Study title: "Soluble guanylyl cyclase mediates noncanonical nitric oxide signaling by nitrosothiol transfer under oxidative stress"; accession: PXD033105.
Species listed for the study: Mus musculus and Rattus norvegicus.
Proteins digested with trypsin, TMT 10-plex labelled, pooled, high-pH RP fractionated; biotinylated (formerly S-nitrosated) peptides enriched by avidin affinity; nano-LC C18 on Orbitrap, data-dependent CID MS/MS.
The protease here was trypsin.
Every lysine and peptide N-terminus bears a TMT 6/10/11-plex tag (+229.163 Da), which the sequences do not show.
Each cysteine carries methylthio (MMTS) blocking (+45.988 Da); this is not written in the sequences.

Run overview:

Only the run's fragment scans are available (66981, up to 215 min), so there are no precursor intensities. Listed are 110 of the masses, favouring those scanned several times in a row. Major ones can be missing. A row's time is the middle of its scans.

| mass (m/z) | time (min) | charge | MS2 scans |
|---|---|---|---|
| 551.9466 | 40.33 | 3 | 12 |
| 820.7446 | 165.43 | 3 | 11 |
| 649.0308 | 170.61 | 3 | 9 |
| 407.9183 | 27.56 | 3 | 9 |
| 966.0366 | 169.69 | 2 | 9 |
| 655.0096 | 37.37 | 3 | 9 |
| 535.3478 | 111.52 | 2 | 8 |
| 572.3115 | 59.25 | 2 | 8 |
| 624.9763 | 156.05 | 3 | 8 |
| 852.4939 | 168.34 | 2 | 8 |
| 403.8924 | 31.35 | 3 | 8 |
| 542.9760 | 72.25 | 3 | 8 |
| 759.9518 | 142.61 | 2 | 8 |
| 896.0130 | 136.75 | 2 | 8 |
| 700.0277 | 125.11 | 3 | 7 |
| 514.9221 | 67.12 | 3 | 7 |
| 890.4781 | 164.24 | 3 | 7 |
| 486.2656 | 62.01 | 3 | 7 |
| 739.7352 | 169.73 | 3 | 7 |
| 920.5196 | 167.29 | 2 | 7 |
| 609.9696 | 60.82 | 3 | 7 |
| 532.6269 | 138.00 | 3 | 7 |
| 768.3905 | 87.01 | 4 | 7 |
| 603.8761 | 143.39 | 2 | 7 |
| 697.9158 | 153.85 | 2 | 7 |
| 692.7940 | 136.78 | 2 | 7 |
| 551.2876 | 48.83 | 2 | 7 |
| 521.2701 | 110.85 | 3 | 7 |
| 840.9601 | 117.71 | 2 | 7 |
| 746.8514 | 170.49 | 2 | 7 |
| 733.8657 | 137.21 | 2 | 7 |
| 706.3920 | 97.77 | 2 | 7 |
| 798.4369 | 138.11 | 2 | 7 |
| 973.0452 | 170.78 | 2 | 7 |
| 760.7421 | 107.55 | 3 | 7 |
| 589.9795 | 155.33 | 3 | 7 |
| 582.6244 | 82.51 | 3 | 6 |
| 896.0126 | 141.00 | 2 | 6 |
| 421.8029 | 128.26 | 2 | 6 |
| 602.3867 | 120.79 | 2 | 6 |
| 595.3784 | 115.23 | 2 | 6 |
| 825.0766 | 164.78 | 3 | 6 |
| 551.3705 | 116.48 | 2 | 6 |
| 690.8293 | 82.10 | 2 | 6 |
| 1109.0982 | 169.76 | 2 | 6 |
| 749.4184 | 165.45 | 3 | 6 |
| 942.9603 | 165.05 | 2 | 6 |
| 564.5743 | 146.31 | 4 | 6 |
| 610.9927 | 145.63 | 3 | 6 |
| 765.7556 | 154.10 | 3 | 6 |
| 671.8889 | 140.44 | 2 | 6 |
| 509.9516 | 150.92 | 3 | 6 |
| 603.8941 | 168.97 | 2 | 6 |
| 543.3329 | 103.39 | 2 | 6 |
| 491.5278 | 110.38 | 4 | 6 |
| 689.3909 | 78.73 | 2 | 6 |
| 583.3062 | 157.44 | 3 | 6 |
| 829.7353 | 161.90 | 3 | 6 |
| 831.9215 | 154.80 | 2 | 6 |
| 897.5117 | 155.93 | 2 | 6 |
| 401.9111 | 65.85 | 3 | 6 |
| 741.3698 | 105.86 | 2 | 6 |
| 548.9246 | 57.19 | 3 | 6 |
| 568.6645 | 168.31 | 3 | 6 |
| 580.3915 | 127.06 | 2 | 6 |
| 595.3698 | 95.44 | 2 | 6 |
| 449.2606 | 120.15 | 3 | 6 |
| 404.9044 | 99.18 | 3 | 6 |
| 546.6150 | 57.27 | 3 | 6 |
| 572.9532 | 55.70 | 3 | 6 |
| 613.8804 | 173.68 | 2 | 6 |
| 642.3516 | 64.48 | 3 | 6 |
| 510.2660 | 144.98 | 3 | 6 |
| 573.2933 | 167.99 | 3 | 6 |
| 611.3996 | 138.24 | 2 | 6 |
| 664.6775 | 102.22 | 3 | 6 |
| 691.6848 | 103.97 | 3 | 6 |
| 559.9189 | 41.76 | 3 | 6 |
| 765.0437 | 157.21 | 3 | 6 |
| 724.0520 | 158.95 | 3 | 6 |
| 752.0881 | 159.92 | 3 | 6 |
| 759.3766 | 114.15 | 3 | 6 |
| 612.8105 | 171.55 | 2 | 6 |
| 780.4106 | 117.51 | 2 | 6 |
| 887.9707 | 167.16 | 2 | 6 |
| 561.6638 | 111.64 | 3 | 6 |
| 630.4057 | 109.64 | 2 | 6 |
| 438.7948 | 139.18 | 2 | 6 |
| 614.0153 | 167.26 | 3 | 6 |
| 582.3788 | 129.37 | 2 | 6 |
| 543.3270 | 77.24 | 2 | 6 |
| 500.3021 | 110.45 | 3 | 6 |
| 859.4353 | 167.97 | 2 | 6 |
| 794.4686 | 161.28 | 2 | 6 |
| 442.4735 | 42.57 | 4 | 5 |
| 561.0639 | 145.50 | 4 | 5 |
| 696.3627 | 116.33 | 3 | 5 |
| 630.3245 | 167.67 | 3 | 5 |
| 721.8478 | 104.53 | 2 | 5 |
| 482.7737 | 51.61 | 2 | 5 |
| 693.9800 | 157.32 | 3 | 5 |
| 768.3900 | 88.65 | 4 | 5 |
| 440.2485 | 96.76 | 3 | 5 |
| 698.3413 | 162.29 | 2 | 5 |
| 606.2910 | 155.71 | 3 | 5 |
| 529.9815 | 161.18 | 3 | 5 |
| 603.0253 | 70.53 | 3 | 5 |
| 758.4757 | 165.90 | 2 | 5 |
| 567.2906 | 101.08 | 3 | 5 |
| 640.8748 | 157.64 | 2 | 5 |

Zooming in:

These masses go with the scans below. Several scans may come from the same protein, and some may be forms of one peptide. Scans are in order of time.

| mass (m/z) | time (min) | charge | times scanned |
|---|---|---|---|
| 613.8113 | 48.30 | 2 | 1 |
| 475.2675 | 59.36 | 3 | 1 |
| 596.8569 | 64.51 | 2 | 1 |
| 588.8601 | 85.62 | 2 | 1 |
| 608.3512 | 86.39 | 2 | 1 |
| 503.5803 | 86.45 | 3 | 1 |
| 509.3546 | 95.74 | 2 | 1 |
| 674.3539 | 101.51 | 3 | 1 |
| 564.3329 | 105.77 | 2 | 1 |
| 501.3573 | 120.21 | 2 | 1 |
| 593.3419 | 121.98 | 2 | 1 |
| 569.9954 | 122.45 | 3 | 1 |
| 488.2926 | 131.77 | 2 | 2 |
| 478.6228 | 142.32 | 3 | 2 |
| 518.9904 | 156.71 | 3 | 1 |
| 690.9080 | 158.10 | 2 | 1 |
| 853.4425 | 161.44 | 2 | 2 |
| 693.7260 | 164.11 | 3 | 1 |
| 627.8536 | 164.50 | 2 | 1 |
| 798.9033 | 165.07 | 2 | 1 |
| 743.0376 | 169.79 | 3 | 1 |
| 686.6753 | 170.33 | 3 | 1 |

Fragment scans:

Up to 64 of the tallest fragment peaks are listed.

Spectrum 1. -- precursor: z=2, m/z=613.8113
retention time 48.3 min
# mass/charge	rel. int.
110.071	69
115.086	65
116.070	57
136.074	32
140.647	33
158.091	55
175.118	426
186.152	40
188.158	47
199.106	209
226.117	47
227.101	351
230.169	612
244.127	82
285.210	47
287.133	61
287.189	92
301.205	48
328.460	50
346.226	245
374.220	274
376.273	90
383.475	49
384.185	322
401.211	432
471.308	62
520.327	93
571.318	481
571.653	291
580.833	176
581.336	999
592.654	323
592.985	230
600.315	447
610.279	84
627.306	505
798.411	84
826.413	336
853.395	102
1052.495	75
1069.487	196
Candidate sequences:
1. GSPEPEPER	99%
Protein: Prolyl 3-hydroxylase 2 (P3h2, Q4KLM6, Rattus norvegicus)
Interpreted peaks: y1-NH3 (158.091); y1 (175.118); internal PE-CO (199.106); internal PE (227.101); whole tag (230.169); y2-NH3 (287.133); b1 (287.189); a2 (346.226); b2 (374.220); y3-NH3 (384.185); y3 (401.211); b4 (600.315); y5-NH3 (610.279); y5 (627.306); a6 (798.411); b6 (826.413); y7 (853.395); b8 (1052.495)

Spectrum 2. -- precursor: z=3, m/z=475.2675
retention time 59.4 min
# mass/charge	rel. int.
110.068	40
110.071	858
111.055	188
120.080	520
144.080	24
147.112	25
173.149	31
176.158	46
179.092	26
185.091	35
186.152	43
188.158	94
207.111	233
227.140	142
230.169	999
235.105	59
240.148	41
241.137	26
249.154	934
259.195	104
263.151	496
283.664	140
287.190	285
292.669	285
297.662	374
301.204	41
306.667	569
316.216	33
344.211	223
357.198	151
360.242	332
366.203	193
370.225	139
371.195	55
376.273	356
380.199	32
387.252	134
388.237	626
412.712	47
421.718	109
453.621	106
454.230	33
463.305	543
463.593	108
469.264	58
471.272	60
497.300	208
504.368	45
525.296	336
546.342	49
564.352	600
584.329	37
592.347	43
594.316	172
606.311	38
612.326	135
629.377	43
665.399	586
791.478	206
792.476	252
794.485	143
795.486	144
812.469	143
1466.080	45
Candidate sequences:
1. GTHSFTTSK	99%
Protein: Tissue-type plasminogen activator (Plat, P19637, Rattus norvegicus)
Interpreted peaks: immonium H (110.071); immonium F (120.080); internal SF-CO (207.111); whole tag (230.169); internal SF (235.105); a1 (259.195); b3(2+) (263.151); b1 (287.190); b4-H2O(2+) (297.662); b4(2+) (306.667); a2 (360.242); b2-H2O (370.225); b5-H2O(2+) (371.195); y1 (376.273); b5(2+) (380.199); b2 (388.237); b6-H2O(2+) (421.718); y2 (463.305); precursor-H2O(3+) (469.264); a3 (497.300); b3 (525.296); y3-H2O (546.342); y3 (564.352); a4 (584.329); b4-H2O (594.316); b4 (612.326); y4 (665.399); y5 (812.469)

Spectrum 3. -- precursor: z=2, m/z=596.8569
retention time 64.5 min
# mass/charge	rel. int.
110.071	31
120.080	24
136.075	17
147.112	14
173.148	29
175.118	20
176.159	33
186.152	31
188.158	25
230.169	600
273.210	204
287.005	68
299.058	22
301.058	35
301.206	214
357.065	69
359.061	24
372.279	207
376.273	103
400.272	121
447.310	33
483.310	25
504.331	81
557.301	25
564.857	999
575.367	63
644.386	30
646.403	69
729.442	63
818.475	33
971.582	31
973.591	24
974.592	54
Candidate sequences:
1. AVM(ox)AAGAK	99%
Protein: Sarcosine dehydrogenase, mitochondrial (Sardh, Q64380, Rattus norvegicus)
Interpreted peaks: whole tag (230.169); a1 (273.210); b1 (301.206); a2 (372.279); y1 (376.273); b2 (400.272); y2 (447.310); b3-CH4SO (483.310); y3 (504.331); precursor-CH4SO(2+) (564.857); y4 (575.367); y5 (646.403); y6-CH4SO (729.442)

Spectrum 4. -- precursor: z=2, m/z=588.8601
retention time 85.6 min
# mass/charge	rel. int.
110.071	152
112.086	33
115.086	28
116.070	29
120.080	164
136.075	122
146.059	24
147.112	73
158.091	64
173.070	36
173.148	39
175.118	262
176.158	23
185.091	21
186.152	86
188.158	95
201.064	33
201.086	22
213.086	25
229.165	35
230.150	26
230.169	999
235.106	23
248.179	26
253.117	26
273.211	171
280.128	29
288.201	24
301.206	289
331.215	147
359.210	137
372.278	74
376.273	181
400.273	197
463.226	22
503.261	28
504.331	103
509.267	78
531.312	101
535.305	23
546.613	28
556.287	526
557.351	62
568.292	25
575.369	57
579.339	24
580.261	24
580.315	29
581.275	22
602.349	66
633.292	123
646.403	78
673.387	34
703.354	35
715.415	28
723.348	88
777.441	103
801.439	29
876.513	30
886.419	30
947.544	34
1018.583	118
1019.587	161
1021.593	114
Against scan 3, this peptide measures about 15.99 Da lighter. Shared peaks include scan 3's b1, b2, y1, y3, y4 and y5.
Candidate sequences:
1. AVMAAGAK	99%
Protein: Sarcosine dehydrogenase, mitochondrial (Sardh, Q64380, Rattus norvegicus)
Interpreted peaks: whole tag (230.169); a1 (273.211); b1 (301.206); a2 (372.278); y1 (376.273); b2 (400.273); y3 (504.331); b3 (531.312); y4 (575.369); b4 (602.349); y5 (646.403); b5 (673.387); y6 (777.441); b7 (801.439); y7 (876.513)

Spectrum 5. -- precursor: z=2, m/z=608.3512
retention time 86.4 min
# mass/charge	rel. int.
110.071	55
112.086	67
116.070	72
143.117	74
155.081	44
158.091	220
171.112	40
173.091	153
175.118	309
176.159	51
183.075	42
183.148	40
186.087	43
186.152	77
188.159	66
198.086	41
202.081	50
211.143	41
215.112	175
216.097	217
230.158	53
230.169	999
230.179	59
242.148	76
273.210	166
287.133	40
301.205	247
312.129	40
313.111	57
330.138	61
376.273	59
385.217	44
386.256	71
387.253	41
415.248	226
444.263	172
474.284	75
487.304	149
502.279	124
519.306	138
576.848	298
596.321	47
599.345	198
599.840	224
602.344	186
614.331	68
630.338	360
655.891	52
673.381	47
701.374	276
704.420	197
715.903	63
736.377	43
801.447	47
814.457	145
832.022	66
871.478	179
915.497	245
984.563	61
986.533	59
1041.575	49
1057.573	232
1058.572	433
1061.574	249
Candidate sequences:
1. ANSQALGLGR	99%
Protein: Tissue-type plasminogen activator (Plat, P19637, Rattus norvegicus)
Interpreted peaks: immonium R-NH3 (112.086); y1-NH3 (158.091); y1 (175.118); y2-NH3 (215.112); whole tag (230.169); internal ALG (242.148); a1 (273.210); internal SQA (287.133); b1 (301.205); internal NSQ-H2O (312.129); internal NSQ (330.138); y4-NH3 (385.217); a2 (387.253); b2 (415.248); a3 (474.284); b3 (502.279); precursor-H2O(2+) (599.345); precursor-NH3(2+) (599.840); a4 (602.344); b4 (630.338); a5 (673.381); b5 (701.374); y8 (801.447); b6 (814.457); b7 (871.478); y9 (915.497); b8 (984.563); b9 (1041.575)

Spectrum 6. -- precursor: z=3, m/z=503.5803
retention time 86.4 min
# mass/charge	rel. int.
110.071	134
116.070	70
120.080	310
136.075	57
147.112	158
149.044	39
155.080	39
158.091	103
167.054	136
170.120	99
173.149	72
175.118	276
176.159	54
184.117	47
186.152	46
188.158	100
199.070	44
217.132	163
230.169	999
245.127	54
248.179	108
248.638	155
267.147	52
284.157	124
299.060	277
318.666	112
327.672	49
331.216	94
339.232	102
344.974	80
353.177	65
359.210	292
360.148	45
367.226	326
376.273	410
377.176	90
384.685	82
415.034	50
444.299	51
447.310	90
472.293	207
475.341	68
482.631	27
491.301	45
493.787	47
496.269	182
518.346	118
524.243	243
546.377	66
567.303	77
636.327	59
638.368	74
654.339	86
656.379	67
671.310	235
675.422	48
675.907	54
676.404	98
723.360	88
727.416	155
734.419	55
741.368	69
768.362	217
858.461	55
Candidate sequences:
1. HEASSPFFSDR	99%
Protein: Tissue-type plasminogen activator (Plat, P19637, Rattus norvegicus)
Interpreted peaks: immonium H (110.071); immonium F (120.080); y1-NH3 (158.091); y1 (175.118); b1(2+) (184.117); whole tag (230.169); b2(2+) (248.638); b3(2+) (284.157); b4-H2O(2+) (318.666); b4(2+) (327.672); a1 (339.232); y3-NH3 (360.148); b1 (367.226); y3 (377.176); y6(2+) (384.685); b2 (496.269); y4 (524.243); b3 (567.303); b4-H2O (636.327); b4 (654.339); y5 (671.310); b5-H2O (723.360); b5 (741.368); y6 (768.362)

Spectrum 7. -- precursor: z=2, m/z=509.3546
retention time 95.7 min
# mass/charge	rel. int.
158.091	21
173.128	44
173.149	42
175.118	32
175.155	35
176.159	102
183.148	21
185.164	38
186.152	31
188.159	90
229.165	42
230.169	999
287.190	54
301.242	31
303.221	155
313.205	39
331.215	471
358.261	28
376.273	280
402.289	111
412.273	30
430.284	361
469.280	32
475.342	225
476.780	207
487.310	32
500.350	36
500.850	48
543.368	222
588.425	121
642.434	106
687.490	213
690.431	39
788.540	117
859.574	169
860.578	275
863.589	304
Candidate sequences: no peptide assigned

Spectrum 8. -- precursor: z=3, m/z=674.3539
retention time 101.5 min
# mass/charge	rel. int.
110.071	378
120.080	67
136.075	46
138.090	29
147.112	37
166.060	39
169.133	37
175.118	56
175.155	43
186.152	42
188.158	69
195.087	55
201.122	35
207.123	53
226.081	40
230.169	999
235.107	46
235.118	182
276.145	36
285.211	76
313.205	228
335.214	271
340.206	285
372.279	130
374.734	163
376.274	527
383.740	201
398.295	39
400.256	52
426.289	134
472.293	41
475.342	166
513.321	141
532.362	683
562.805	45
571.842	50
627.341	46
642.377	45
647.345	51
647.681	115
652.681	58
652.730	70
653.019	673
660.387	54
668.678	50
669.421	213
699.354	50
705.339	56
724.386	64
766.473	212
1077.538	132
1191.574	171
Candidate sequences:
1. M(ox)ISFSSGGENPHGVK	90%
Protein: Prolyl 3-hydroxylase 2 (P3h2, Q4KLM6, Rattus norvegicus)
Interpreted peaks: immonium H (110.071); immonium F (120.080); whole tag (230.169); y4(2+) (335.214); y1 (376.274); y5(2+) (383.740); b2-CH4SO (426.289); y2 (475.342); b3-CH4SO (513.321); y3 (532.362); precursor-CH4SO(3+) (653.019); b4-CH4SO (660.387); precursor-NH3(3+) (668.678); y4 (669.421); b4 (724.386); y5 (766.473); b9-CH4SO (1077.538); b10-CH4SO (1191.574)

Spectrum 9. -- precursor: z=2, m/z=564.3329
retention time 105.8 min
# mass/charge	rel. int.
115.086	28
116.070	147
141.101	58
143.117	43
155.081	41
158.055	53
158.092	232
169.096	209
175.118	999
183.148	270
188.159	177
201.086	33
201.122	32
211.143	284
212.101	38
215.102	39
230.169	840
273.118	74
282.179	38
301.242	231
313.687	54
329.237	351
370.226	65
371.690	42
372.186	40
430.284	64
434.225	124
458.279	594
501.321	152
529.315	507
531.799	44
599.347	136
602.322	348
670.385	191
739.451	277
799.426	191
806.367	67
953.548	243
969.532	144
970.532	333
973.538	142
Candidate sequences:
1. VEAPLVDR	99%
Protein: Prolyl 3-hydroxylase 2 (P3h2, Q4KLM6, Rattus norvegicus)
Interpreted peaks: internal AP-CO (141.101); y1-NH3 (158.092); internal AP (169.096); y1 (175.118); internal PL-CO (183.148); internal EA (201.086); internal PL (211.143); internal VD (215.102); whole tag (230.169); y2-NH3 (273.118); internal APL (282.179); a1 (301.242); b1 (329.237); y3-NH3 (372.186); a2 (430.284); b2 (458.279); a3 (501.321); b3 (529.315); y5 (599.347); y6 (670.385); b5 (739.451); y7 (799.426); b7 (953.548)

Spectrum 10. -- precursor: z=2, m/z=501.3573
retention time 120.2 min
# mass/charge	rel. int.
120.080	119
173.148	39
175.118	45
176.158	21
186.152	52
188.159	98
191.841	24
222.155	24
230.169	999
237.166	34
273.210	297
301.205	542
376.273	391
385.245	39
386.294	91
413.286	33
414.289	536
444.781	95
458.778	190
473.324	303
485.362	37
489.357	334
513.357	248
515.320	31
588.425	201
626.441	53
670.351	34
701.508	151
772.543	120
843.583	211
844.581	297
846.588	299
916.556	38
Candidate sequences: unknown

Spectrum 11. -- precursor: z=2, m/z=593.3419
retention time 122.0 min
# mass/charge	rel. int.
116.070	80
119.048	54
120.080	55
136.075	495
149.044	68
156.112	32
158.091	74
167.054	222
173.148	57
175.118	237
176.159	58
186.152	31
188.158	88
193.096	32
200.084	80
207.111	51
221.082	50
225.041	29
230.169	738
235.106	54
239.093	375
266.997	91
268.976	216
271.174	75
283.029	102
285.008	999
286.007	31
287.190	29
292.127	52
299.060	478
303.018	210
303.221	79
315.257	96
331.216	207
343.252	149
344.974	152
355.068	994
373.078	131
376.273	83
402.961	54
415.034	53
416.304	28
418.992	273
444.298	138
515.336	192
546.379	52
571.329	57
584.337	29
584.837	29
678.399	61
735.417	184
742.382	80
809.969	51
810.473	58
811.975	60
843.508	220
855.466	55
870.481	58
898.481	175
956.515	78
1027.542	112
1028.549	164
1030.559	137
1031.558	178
Candidate sequences:
1. TIAYGYIR	99%
Protein: Sarcosine dehydrogenase, mitochondrial (Sardh, Q64380, Rattus norvegicus)
Interpreted peaks: immonium Y (136.075); y1-NH3 (158.091); y1 (175.118); whole tag (230.169); y2-NH3 (271.174); internal AYG (292.127); a1 (303.221); b1 (331.216); a2 (416.304); b2 (444.298); b3 (515.336); precursor-H2O(2+) (584.337); precursor-H2O(2+) iso1 (584.837); b4 (678.399); b5 (735.417); y6 (742.382); y7 (855.466); a6 (870.481); b6 (898.481)

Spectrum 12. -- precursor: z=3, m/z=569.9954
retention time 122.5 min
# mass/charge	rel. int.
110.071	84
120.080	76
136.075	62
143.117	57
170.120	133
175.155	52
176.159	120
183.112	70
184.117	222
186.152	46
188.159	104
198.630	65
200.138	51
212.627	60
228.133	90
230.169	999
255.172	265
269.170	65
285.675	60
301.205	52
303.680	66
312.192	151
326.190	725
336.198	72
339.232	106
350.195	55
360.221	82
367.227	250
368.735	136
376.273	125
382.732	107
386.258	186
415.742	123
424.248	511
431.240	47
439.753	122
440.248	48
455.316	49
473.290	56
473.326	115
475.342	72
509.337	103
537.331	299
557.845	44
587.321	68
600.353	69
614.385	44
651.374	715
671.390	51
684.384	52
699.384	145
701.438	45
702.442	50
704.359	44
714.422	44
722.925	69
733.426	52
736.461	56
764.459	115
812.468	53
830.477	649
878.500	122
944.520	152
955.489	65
Candidate sequences:
1. HGLNINPKDEL	99%
Protein: Prolyl 3-hydroxylase 2 (P3h2, Q4KLM6, Rattus norvegicus)
Interpreted peaks: immonium H (110.071); b1(2+) (184.117); internal LN-CO (200.138); b2(2+) (212.627); internal LN (228.133); whole tag (230.169); b3(2+) (269.170); b4(2+) (326.190); a1 (339.232); b1 (367.227); b5(2+) (382.732); y5(2+) (415.742); b2 (424.248); b6-NH3(2+) (431.240); b6(2+) (439.753); internal PK (455.316); internal KD (473.290); a3 (509.337); b3 (537.331); b4 (651.374); internal NPKD (684.384); internal PKDE (699.384); y4 (733.426); a5 (736.461); b5 (764.459); y5-H2O (812.468); y5 (830.477); b6 (878.500); y6 (944.520)

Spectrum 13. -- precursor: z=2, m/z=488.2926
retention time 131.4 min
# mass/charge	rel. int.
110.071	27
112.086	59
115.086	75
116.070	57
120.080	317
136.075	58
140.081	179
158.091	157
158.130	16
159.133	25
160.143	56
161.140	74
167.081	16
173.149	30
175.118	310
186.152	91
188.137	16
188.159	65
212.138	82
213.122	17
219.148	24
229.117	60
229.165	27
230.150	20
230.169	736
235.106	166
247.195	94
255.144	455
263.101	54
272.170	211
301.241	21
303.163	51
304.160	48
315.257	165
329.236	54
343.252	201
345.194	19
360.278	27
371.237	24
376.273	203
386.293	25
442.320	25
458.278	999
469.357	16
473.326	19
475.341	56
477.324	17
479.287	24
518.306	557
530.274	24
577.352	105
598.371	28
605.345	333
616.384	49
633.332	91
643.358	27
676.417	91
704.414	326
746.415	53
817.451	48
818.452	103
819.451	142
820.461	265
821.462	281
Candidate sequences: no peptide assigned

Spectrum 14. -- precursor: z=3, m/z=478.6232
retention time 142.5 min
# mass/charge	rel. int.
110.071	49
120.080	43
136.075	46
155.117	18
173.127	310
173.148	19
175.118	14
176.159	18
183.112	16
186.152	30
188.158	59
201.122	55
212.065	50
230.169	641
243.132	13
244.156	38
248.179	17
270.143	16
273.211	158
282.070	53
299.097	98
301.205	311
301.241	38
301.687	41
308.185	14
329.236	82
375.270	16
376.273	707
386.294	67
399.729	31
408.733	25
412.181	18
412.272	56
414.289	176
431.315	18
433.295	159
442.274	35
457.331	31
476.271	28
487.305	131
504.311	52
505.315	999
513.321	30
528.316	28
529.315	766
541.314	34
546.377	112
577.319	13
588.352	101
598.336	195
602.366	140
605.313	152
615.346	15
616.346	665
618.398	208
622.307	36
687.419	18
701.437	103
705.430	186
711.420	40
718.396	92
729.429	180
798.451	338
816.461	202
Candidate sequences:
1. AIDSLSIEK	99%
Protein: Sarcosine dehydrogenase, mitochondrial (Sardh, Q64380, Rattus norvegicus)
Interpreted peaks: internal SL-CO (173.127); internal SL-H2O (183.112); internal SL (201.122); whole tag (230.169); internal IE (243.132); y2-H2O(2+) (244.156); a1 (273.211); b1 (301.205); y1 (376.273); a2 (386.294); b2 (414.289); y2-H2O (487.305); y2 (505.315); b3 (529.315); a4 (588.352); b4-H2O (598.336); b4 (616.346); y3 (618.398); y4-H2O (687.419); a5 (701.437); y4 (705.430); b5-H2O (711.420); b5 (729.429); b6-H2O (798.451); b6 (816.461)

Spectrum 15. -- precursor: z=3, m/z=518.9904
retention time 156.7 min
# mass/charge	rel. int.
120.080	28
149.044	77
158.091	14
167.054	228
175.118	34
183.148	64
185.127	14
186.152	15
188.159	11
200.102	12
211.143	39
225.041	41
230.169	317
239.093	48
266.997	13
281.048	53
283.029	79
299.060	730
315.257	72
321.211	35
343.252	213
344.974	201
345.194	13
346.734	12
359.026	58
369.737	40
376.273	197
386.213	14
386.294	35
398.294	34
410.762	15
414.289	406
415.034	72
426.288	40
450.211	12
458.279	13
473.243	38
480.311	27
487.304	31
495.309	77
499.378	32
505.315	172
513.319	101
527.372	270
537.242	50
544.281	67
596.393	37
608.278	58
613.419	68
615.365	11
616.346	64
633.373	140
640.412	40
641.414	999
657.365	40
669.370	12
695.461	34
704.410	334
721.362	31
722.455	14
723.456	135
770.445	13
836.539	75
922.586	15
Candidate sequences:
1. LALNPLAQEK	99%
Protein: 2',5'-phosphodiesterase 12 (Pde12, Q6AXQ5, Rattus norvegicus)
Interpreted peaks: internal PL-CO (183.148); internal AL (185.127); internal AQ (200.102); internal PL (211.143); whole tag (230.169); a1 (315.257); b1 (343.252); y1 (376.273); a2 (386.294); b2 (414.289); y2-H2O (487.304); a3 (499.378); y2 (505.315); b3 (527.372); a4 (613.419); y3-H2O (615.365); y3-NH3 (616.346); y3 (633.373); b4 (641.414); y4 (704.410); b7 (922.586)

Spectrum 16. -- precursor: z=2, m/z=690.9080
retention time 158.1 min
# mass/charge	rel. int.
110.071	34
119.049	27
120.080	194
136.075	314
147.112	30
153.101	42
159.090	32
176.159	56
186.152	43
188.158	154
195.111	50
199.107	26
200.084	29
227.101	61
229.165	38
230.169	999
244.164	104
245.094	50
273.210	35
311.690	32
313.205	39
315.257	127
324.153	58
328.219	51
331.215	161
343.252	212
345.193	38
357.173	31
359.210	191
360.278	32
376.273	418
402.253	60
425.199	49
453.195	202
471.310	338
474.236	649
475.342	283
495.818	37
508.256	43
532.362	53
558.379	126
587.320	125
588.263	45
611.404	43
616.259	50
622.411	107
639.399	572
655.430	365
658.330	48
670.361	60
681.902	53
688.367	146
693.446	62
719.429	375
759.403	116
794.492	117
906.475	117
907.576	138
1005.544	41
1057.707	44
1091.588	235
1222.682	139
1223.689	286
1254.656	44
Candidate sequences:
1. EDLTAFVK	99%
Protein: Prolyl 3-hydroxylase 2 (P3h2, Q4KLM6, Rattus norvegicus)
Interpreted peaks: immonium F (120.080); whole tag (230.169); a1 (331.215); b1 (359.210); y1 (376.273); b2 (474.236); y2 (475.342); b3 (587.320); y3 (622.411); b4-H2O (670.361); precursor-H2O(2+) (681.902); b4 (688.367); y4 (693.446); b5 (759.403); y5 (794.492); b6 (906.475); y6 (907.576); b7 (1005.544)

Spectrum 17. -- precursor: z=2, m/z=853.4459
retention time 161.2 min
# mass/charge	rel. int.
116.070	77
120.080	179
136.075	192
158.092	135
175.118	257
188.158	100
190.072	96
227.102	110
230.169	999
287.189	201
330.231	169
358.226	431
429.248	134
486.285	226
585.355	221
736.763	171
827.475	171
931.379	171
Candidate sequences:
1. GAQVIENCAVTGIR	90%
Protein: Sarcosine dehydrogenase, mitochondrial (Sardh, Q64380, Rattus norvegicus)
Interpreted peaks: y1-NH3 (158.092); y1 (175.118); whole tag (230.169); b1 (287.189); a2 (330.231); b2 (358.226); y4-NH3 (429.248); b3 (486.285); b4 (585.355); b6 (827.475)

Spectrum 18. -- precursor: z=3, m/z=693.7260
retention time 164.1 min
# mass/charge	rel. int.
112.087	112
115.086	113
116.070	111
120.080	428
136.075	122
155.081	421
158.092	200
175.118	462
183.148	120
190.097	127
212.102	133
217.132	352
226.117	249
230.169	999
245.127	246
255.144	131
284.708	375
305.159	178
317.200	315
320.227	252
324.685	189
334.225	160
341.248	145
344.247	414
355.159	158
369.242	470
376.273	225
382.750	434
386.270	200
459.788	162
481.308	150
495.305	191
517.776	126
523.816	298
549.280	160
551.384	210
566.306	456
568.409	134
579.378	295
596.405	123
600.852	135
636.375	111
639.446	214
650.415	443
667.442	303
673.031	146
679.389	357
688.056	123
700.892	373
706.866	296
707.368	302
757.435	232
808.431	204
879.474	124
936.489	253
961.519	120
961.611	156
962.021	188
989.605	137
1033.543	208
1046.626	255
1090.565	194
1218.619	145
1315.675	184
Candidate sequences:
1. RPLAPPGAGPGAELPFFR	99%
Protein: Prolyl 3-hydroxylase 2 (P3h2, Q4KLM6, Rattus norvegicus)
Interpreted peaks: immonium R-NH3 (112.087); immonium F (120.080); internal PG (155.081); y1-NH3 (158.092); y1 (175.118); internal GPG (212.102); internal PF-CO (217.132); internal PGA (226.117); whole tag (230.169); internal PF (245.127); y2-NH3 (305.159); b4(2+) (334.225); internal PGAE (355.159); b5(2+) (382.750); b1 (386.270); b7(2+) (459.788); b8(2+) (495.305); b9(2+) (523.816); y4-NH3 (549.280); y4 (566.306); a3 (568.409); b3-NH3 (579.378); b3 (596.405); b11(2+) (600.852); b12(2+) (636.375); a4 (639.446); b4-NH3 (650.415); b4 (667.442); y5 (679.389); precursor-NH3(3+) (688.056); b13(2+) (700.892); y14(2+) (706.866); y14(2+) iso1 (707.368); b14(2+) (757.435); y6 (808.431); y7 (879.474); y8 (936.489); a8 (961.611); b8 (989.605); y9 (1033.543); b9 (1046.626); y10 (1090.565); y12 (1218.619); y13 (1315.675)

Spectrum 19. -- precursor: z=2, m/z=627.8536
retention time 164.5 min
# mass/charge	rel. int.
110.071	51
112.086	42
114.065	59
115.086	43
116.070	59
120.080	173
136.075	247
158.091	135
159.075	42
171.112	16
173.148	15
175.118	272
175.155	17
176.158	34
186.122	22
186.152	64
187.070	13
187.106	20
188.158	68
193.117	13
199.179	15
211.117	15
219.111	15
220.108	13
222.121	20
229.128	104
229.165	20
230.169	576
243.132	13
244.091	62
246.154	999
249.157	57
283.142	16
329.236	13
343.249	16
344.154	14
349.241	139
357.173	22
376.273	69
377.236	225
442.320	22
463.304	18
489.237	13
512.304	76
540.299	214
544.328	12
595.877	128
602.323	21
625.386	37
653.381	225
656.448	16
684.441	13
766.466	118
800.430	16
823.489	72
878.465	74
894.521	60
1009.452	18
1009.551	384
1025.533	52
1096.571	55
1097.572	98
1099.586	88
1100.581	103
Candidate sequences:
1. FYLLGADAR	99%
Protein: Sarcosine dehydrogenase, mitochondrial (Sardh, Q64380, Rattus norvegicus)
Interpreted peaks: immonium R-NH3 (112.086); immonium F (120.080); immonium Y (136.075); y1-NH3 (158.091); internal AD-CO (159.075); internal LG (171.112); y1 (175.118); internal AD (187.070); y2-NH3 (229.128); whole tag (230.169); internal GAD (244.091); y2 (246.154); y3-NH3 (344.154); a1 (349.241); internal LGAD (357.173); b1 (377.236); y5 (489.237); a2 (512.304); b2 (540.299); y6 (602.323); a3 (625.386); b3 (653.381); b4 (766.466); b5 (823.489); y8 (878.465); b6 (894.521); b7 (1009.551)

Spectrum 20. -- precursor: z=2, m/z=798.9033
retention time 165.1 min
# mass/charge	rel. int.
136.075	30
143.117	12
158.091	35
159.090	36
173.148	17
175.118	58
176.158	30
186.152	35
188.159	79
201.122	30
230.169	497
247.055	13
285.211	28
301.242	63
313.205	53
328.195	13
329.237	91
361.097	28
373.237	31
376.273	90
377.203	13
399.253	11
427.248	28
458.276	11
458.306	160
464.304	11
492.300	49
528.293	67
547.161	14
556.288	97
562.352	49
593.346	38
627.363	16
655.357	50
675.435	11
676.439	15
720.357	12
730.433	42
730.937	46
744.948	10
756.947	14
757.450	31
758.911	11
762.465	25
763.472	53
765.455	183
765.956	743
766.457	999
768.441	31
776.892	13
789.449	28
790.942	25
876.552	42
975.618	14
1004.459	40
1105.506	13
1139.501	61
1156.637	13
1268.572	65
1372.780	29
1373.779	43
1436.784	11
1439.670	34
Candidate sequences:
1. VYTPCNADIGLR	90%
Protein: 2',5'-phosphodiesterase 12 (Pde12, Q6AXQ5, Rattus norvegicus)
Interpreted peaks: immonium Y (136.075); y1-NH3 (158.091); y1 (175.118); whole tag (230.169); a1 (301.242); y3-NH3 (328.195); b1 (329.237); y4 (458.306); a2 (464.304); b2 (492.300); b3 (593.346); y9 (1004.459); y10 (1105.506); b8 (1139.501); y11 (1268.572)

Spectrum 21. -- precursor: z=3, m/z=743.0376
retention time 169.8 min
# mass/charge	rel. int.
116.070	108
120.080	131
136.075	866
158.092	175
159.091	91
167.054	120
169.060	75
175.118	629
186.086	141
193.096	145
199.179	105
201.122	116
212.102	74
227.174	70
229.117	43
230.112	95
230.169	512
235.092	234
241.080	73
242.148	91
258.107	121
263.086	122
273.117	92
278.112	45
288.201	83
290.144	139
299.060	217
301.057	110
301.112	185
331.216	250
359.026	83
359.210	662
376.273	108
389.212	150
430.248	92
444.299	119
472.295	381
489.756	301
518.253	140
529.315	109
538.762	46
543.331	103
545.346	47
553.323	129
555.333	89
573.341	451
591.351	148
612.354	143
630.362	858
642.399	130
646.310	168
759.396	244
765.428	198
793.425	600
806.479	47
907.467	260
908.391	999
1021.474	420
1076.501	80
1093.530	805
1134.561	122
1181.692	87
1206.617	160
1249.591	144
Candidate sequences:
1. ELTGYNADLICLQEVDR	90%
Protein: 2',5'-phosphodiesterase 12 (Pde12, Q6AXQ5, Rattus norvegicus)
Interpreted peaks: immonium Y (136.075); y1-NH3 (158.092); y1 (175.118); internal NA (186.086); internal LI-CO (199.179); internal DL-CO (201.122); internal LI (227.174); internal DL (229.117); internal QE-CO (230.112); whole tag (230.169); internal IC-CO (235.092); internal LQ (242.148); internal QE (258.107); internal IC (263.086); y2-NH3 (273.117); internal YN (278.112); y2 (290.144); internal NAD (301.112); a1 (331.216); b1 (359.210); y3 (389.212); a2 (444.299); b2 (472.295); y4 (518.253); a3 (545.346); b3-H2O (555.333); b3 (573.341); b4-H2O (612.354); b4 (630.362); y5 (646.310); y6 (759.396); a5 (765.428); b5 (793.425); b6 (907.467); y7 (908.391); y8 (1021.474); b8-NH3 (1076.501); b8 (1093.530); y9 (1134.561); b9 (1206.617); y10 (1249.591)

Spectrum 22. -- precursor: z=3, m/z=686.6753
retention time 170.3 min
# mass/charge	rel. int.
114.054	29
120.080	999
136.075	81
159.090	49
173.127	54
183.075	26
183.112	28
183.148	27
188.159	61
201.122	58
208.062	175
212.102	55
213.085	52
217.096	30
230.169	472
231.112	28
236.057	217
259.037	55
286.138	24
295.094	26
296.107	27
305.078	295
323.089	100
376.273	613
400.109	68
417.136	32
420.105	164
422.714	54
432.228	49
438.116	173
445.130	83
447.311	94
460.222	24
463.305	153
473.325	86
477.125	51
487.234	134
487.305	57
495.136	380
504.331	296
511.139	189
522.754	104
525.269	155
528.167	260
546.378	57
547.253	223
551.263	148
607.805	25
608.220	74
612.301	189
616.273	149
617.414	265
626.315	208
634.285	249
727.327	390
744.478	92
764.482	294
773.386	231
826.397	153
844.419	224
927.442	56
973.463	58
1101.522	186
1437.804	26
Candidate sequences:
1. SDDSPLEAGLAFTCK	99%
Protein: Sarcosine dehydrogenase, mitochondrial (Sardh, Q64380, Rattus norvegicus)
Interpreted peaks: immonium F (120.080); whole tag (230.169); y1 (376.273); y5(2+) (422.714); b2 (432.228); y2 (525.269); b3 (547.253); y9(2+) (607.805); b4-H2O (616.273); y3 (626.315); b4 (634.285); y4 (773.386); b6 (844.419); b7 (973.463); b9 (1101.522)

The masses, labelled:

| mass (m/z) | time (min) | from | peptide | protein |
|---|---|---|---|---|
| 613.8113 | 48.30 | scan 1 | GSPEPEPER | P3h2 |
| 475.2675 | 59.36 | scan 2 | GTHSFTTSK | Plat |
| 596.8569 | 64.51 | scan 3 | AVM(ox)AAGAK | Sardh |
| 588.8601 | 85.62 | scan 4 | AVMAAGAK | Sardh |
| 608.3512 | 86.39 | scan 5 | ANSQALGLGR | Plat |
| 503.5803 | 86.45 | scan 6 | HEASSPFFSDR | Plat |
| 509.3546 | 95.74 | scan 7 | unlabelled | - |
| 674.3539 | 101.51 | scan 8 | M(ox)ISFSSGGENPHGVK | P3h2 |
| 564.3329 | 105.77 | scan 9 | VEAPLVDR | P3h2 |
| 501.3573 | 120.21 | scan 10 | unlabelled | - |
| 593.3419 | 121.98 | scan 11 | TIAYGYIR | Sardh |
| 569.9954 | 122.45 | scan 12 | HGLNINPKDEL | P3h2 |
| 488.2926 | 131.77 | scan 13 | unlabelled | - |
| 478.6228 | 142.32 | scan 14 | AIDSLSIEK | Sardh |
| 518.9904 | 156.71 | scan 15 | LALNPLAQEK | Pde12 |
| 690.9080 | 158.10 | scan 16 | EDLTAFVK | P3h2 |
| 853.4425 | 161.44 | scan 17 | GAQVIENCAVTGIR | Sardh |
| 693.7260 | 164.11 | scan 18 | RPLAPPGAGPGAELPFFR | P3h2 |
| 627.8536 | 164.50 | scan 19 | FYLLGADAR | Sardh |
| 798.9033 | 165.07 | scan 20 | VYTPCNADIGLR | Pde12 |
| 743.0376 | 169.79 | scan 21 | ELTGYNADLICLQEVDR | Pde12 |
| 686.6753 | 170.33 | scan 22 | SDDSPLEAGLAFTCK | Sardh |

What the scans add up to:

- Scans 1, 8, 9, 12, 16 and 18: 6 peptides of Prolyl 3-hydroxylase 2 (P3h2, Q4KLM6, Rattus norvegicus). These scans cover residues 28-36, 90-107, 193-200, 361-368, 636-650 and 693-703 of its 703 residues.
- Scans 2, 5 and 6: 3 peptides of Tissue-type plasminogen activator (Plat, P19637, Rattus norvegicus). These scans cover residues 223-231, 252-261 and 450-460 of its 559 residues.
- Scans 3, 4, 11, 14, 17, 19 and 22: 6 peptides of Sarcosine dehydrogenase, mitochondrial (Sardh, Q64380, Rattus norvegicus). These scans cover residues 229-242, 580-588, 751-758, 768-776, 787-801 and 865-872 of its 919 residues.
- Scans 15, 20 and 21: 3 peptides of 2',5'-phosphodiesterase 12 (Pde12, Q6AXQ5, Rattus norvegicus). These scans cover residues 233-244, 337-353 and 417-426 of its 608 residues.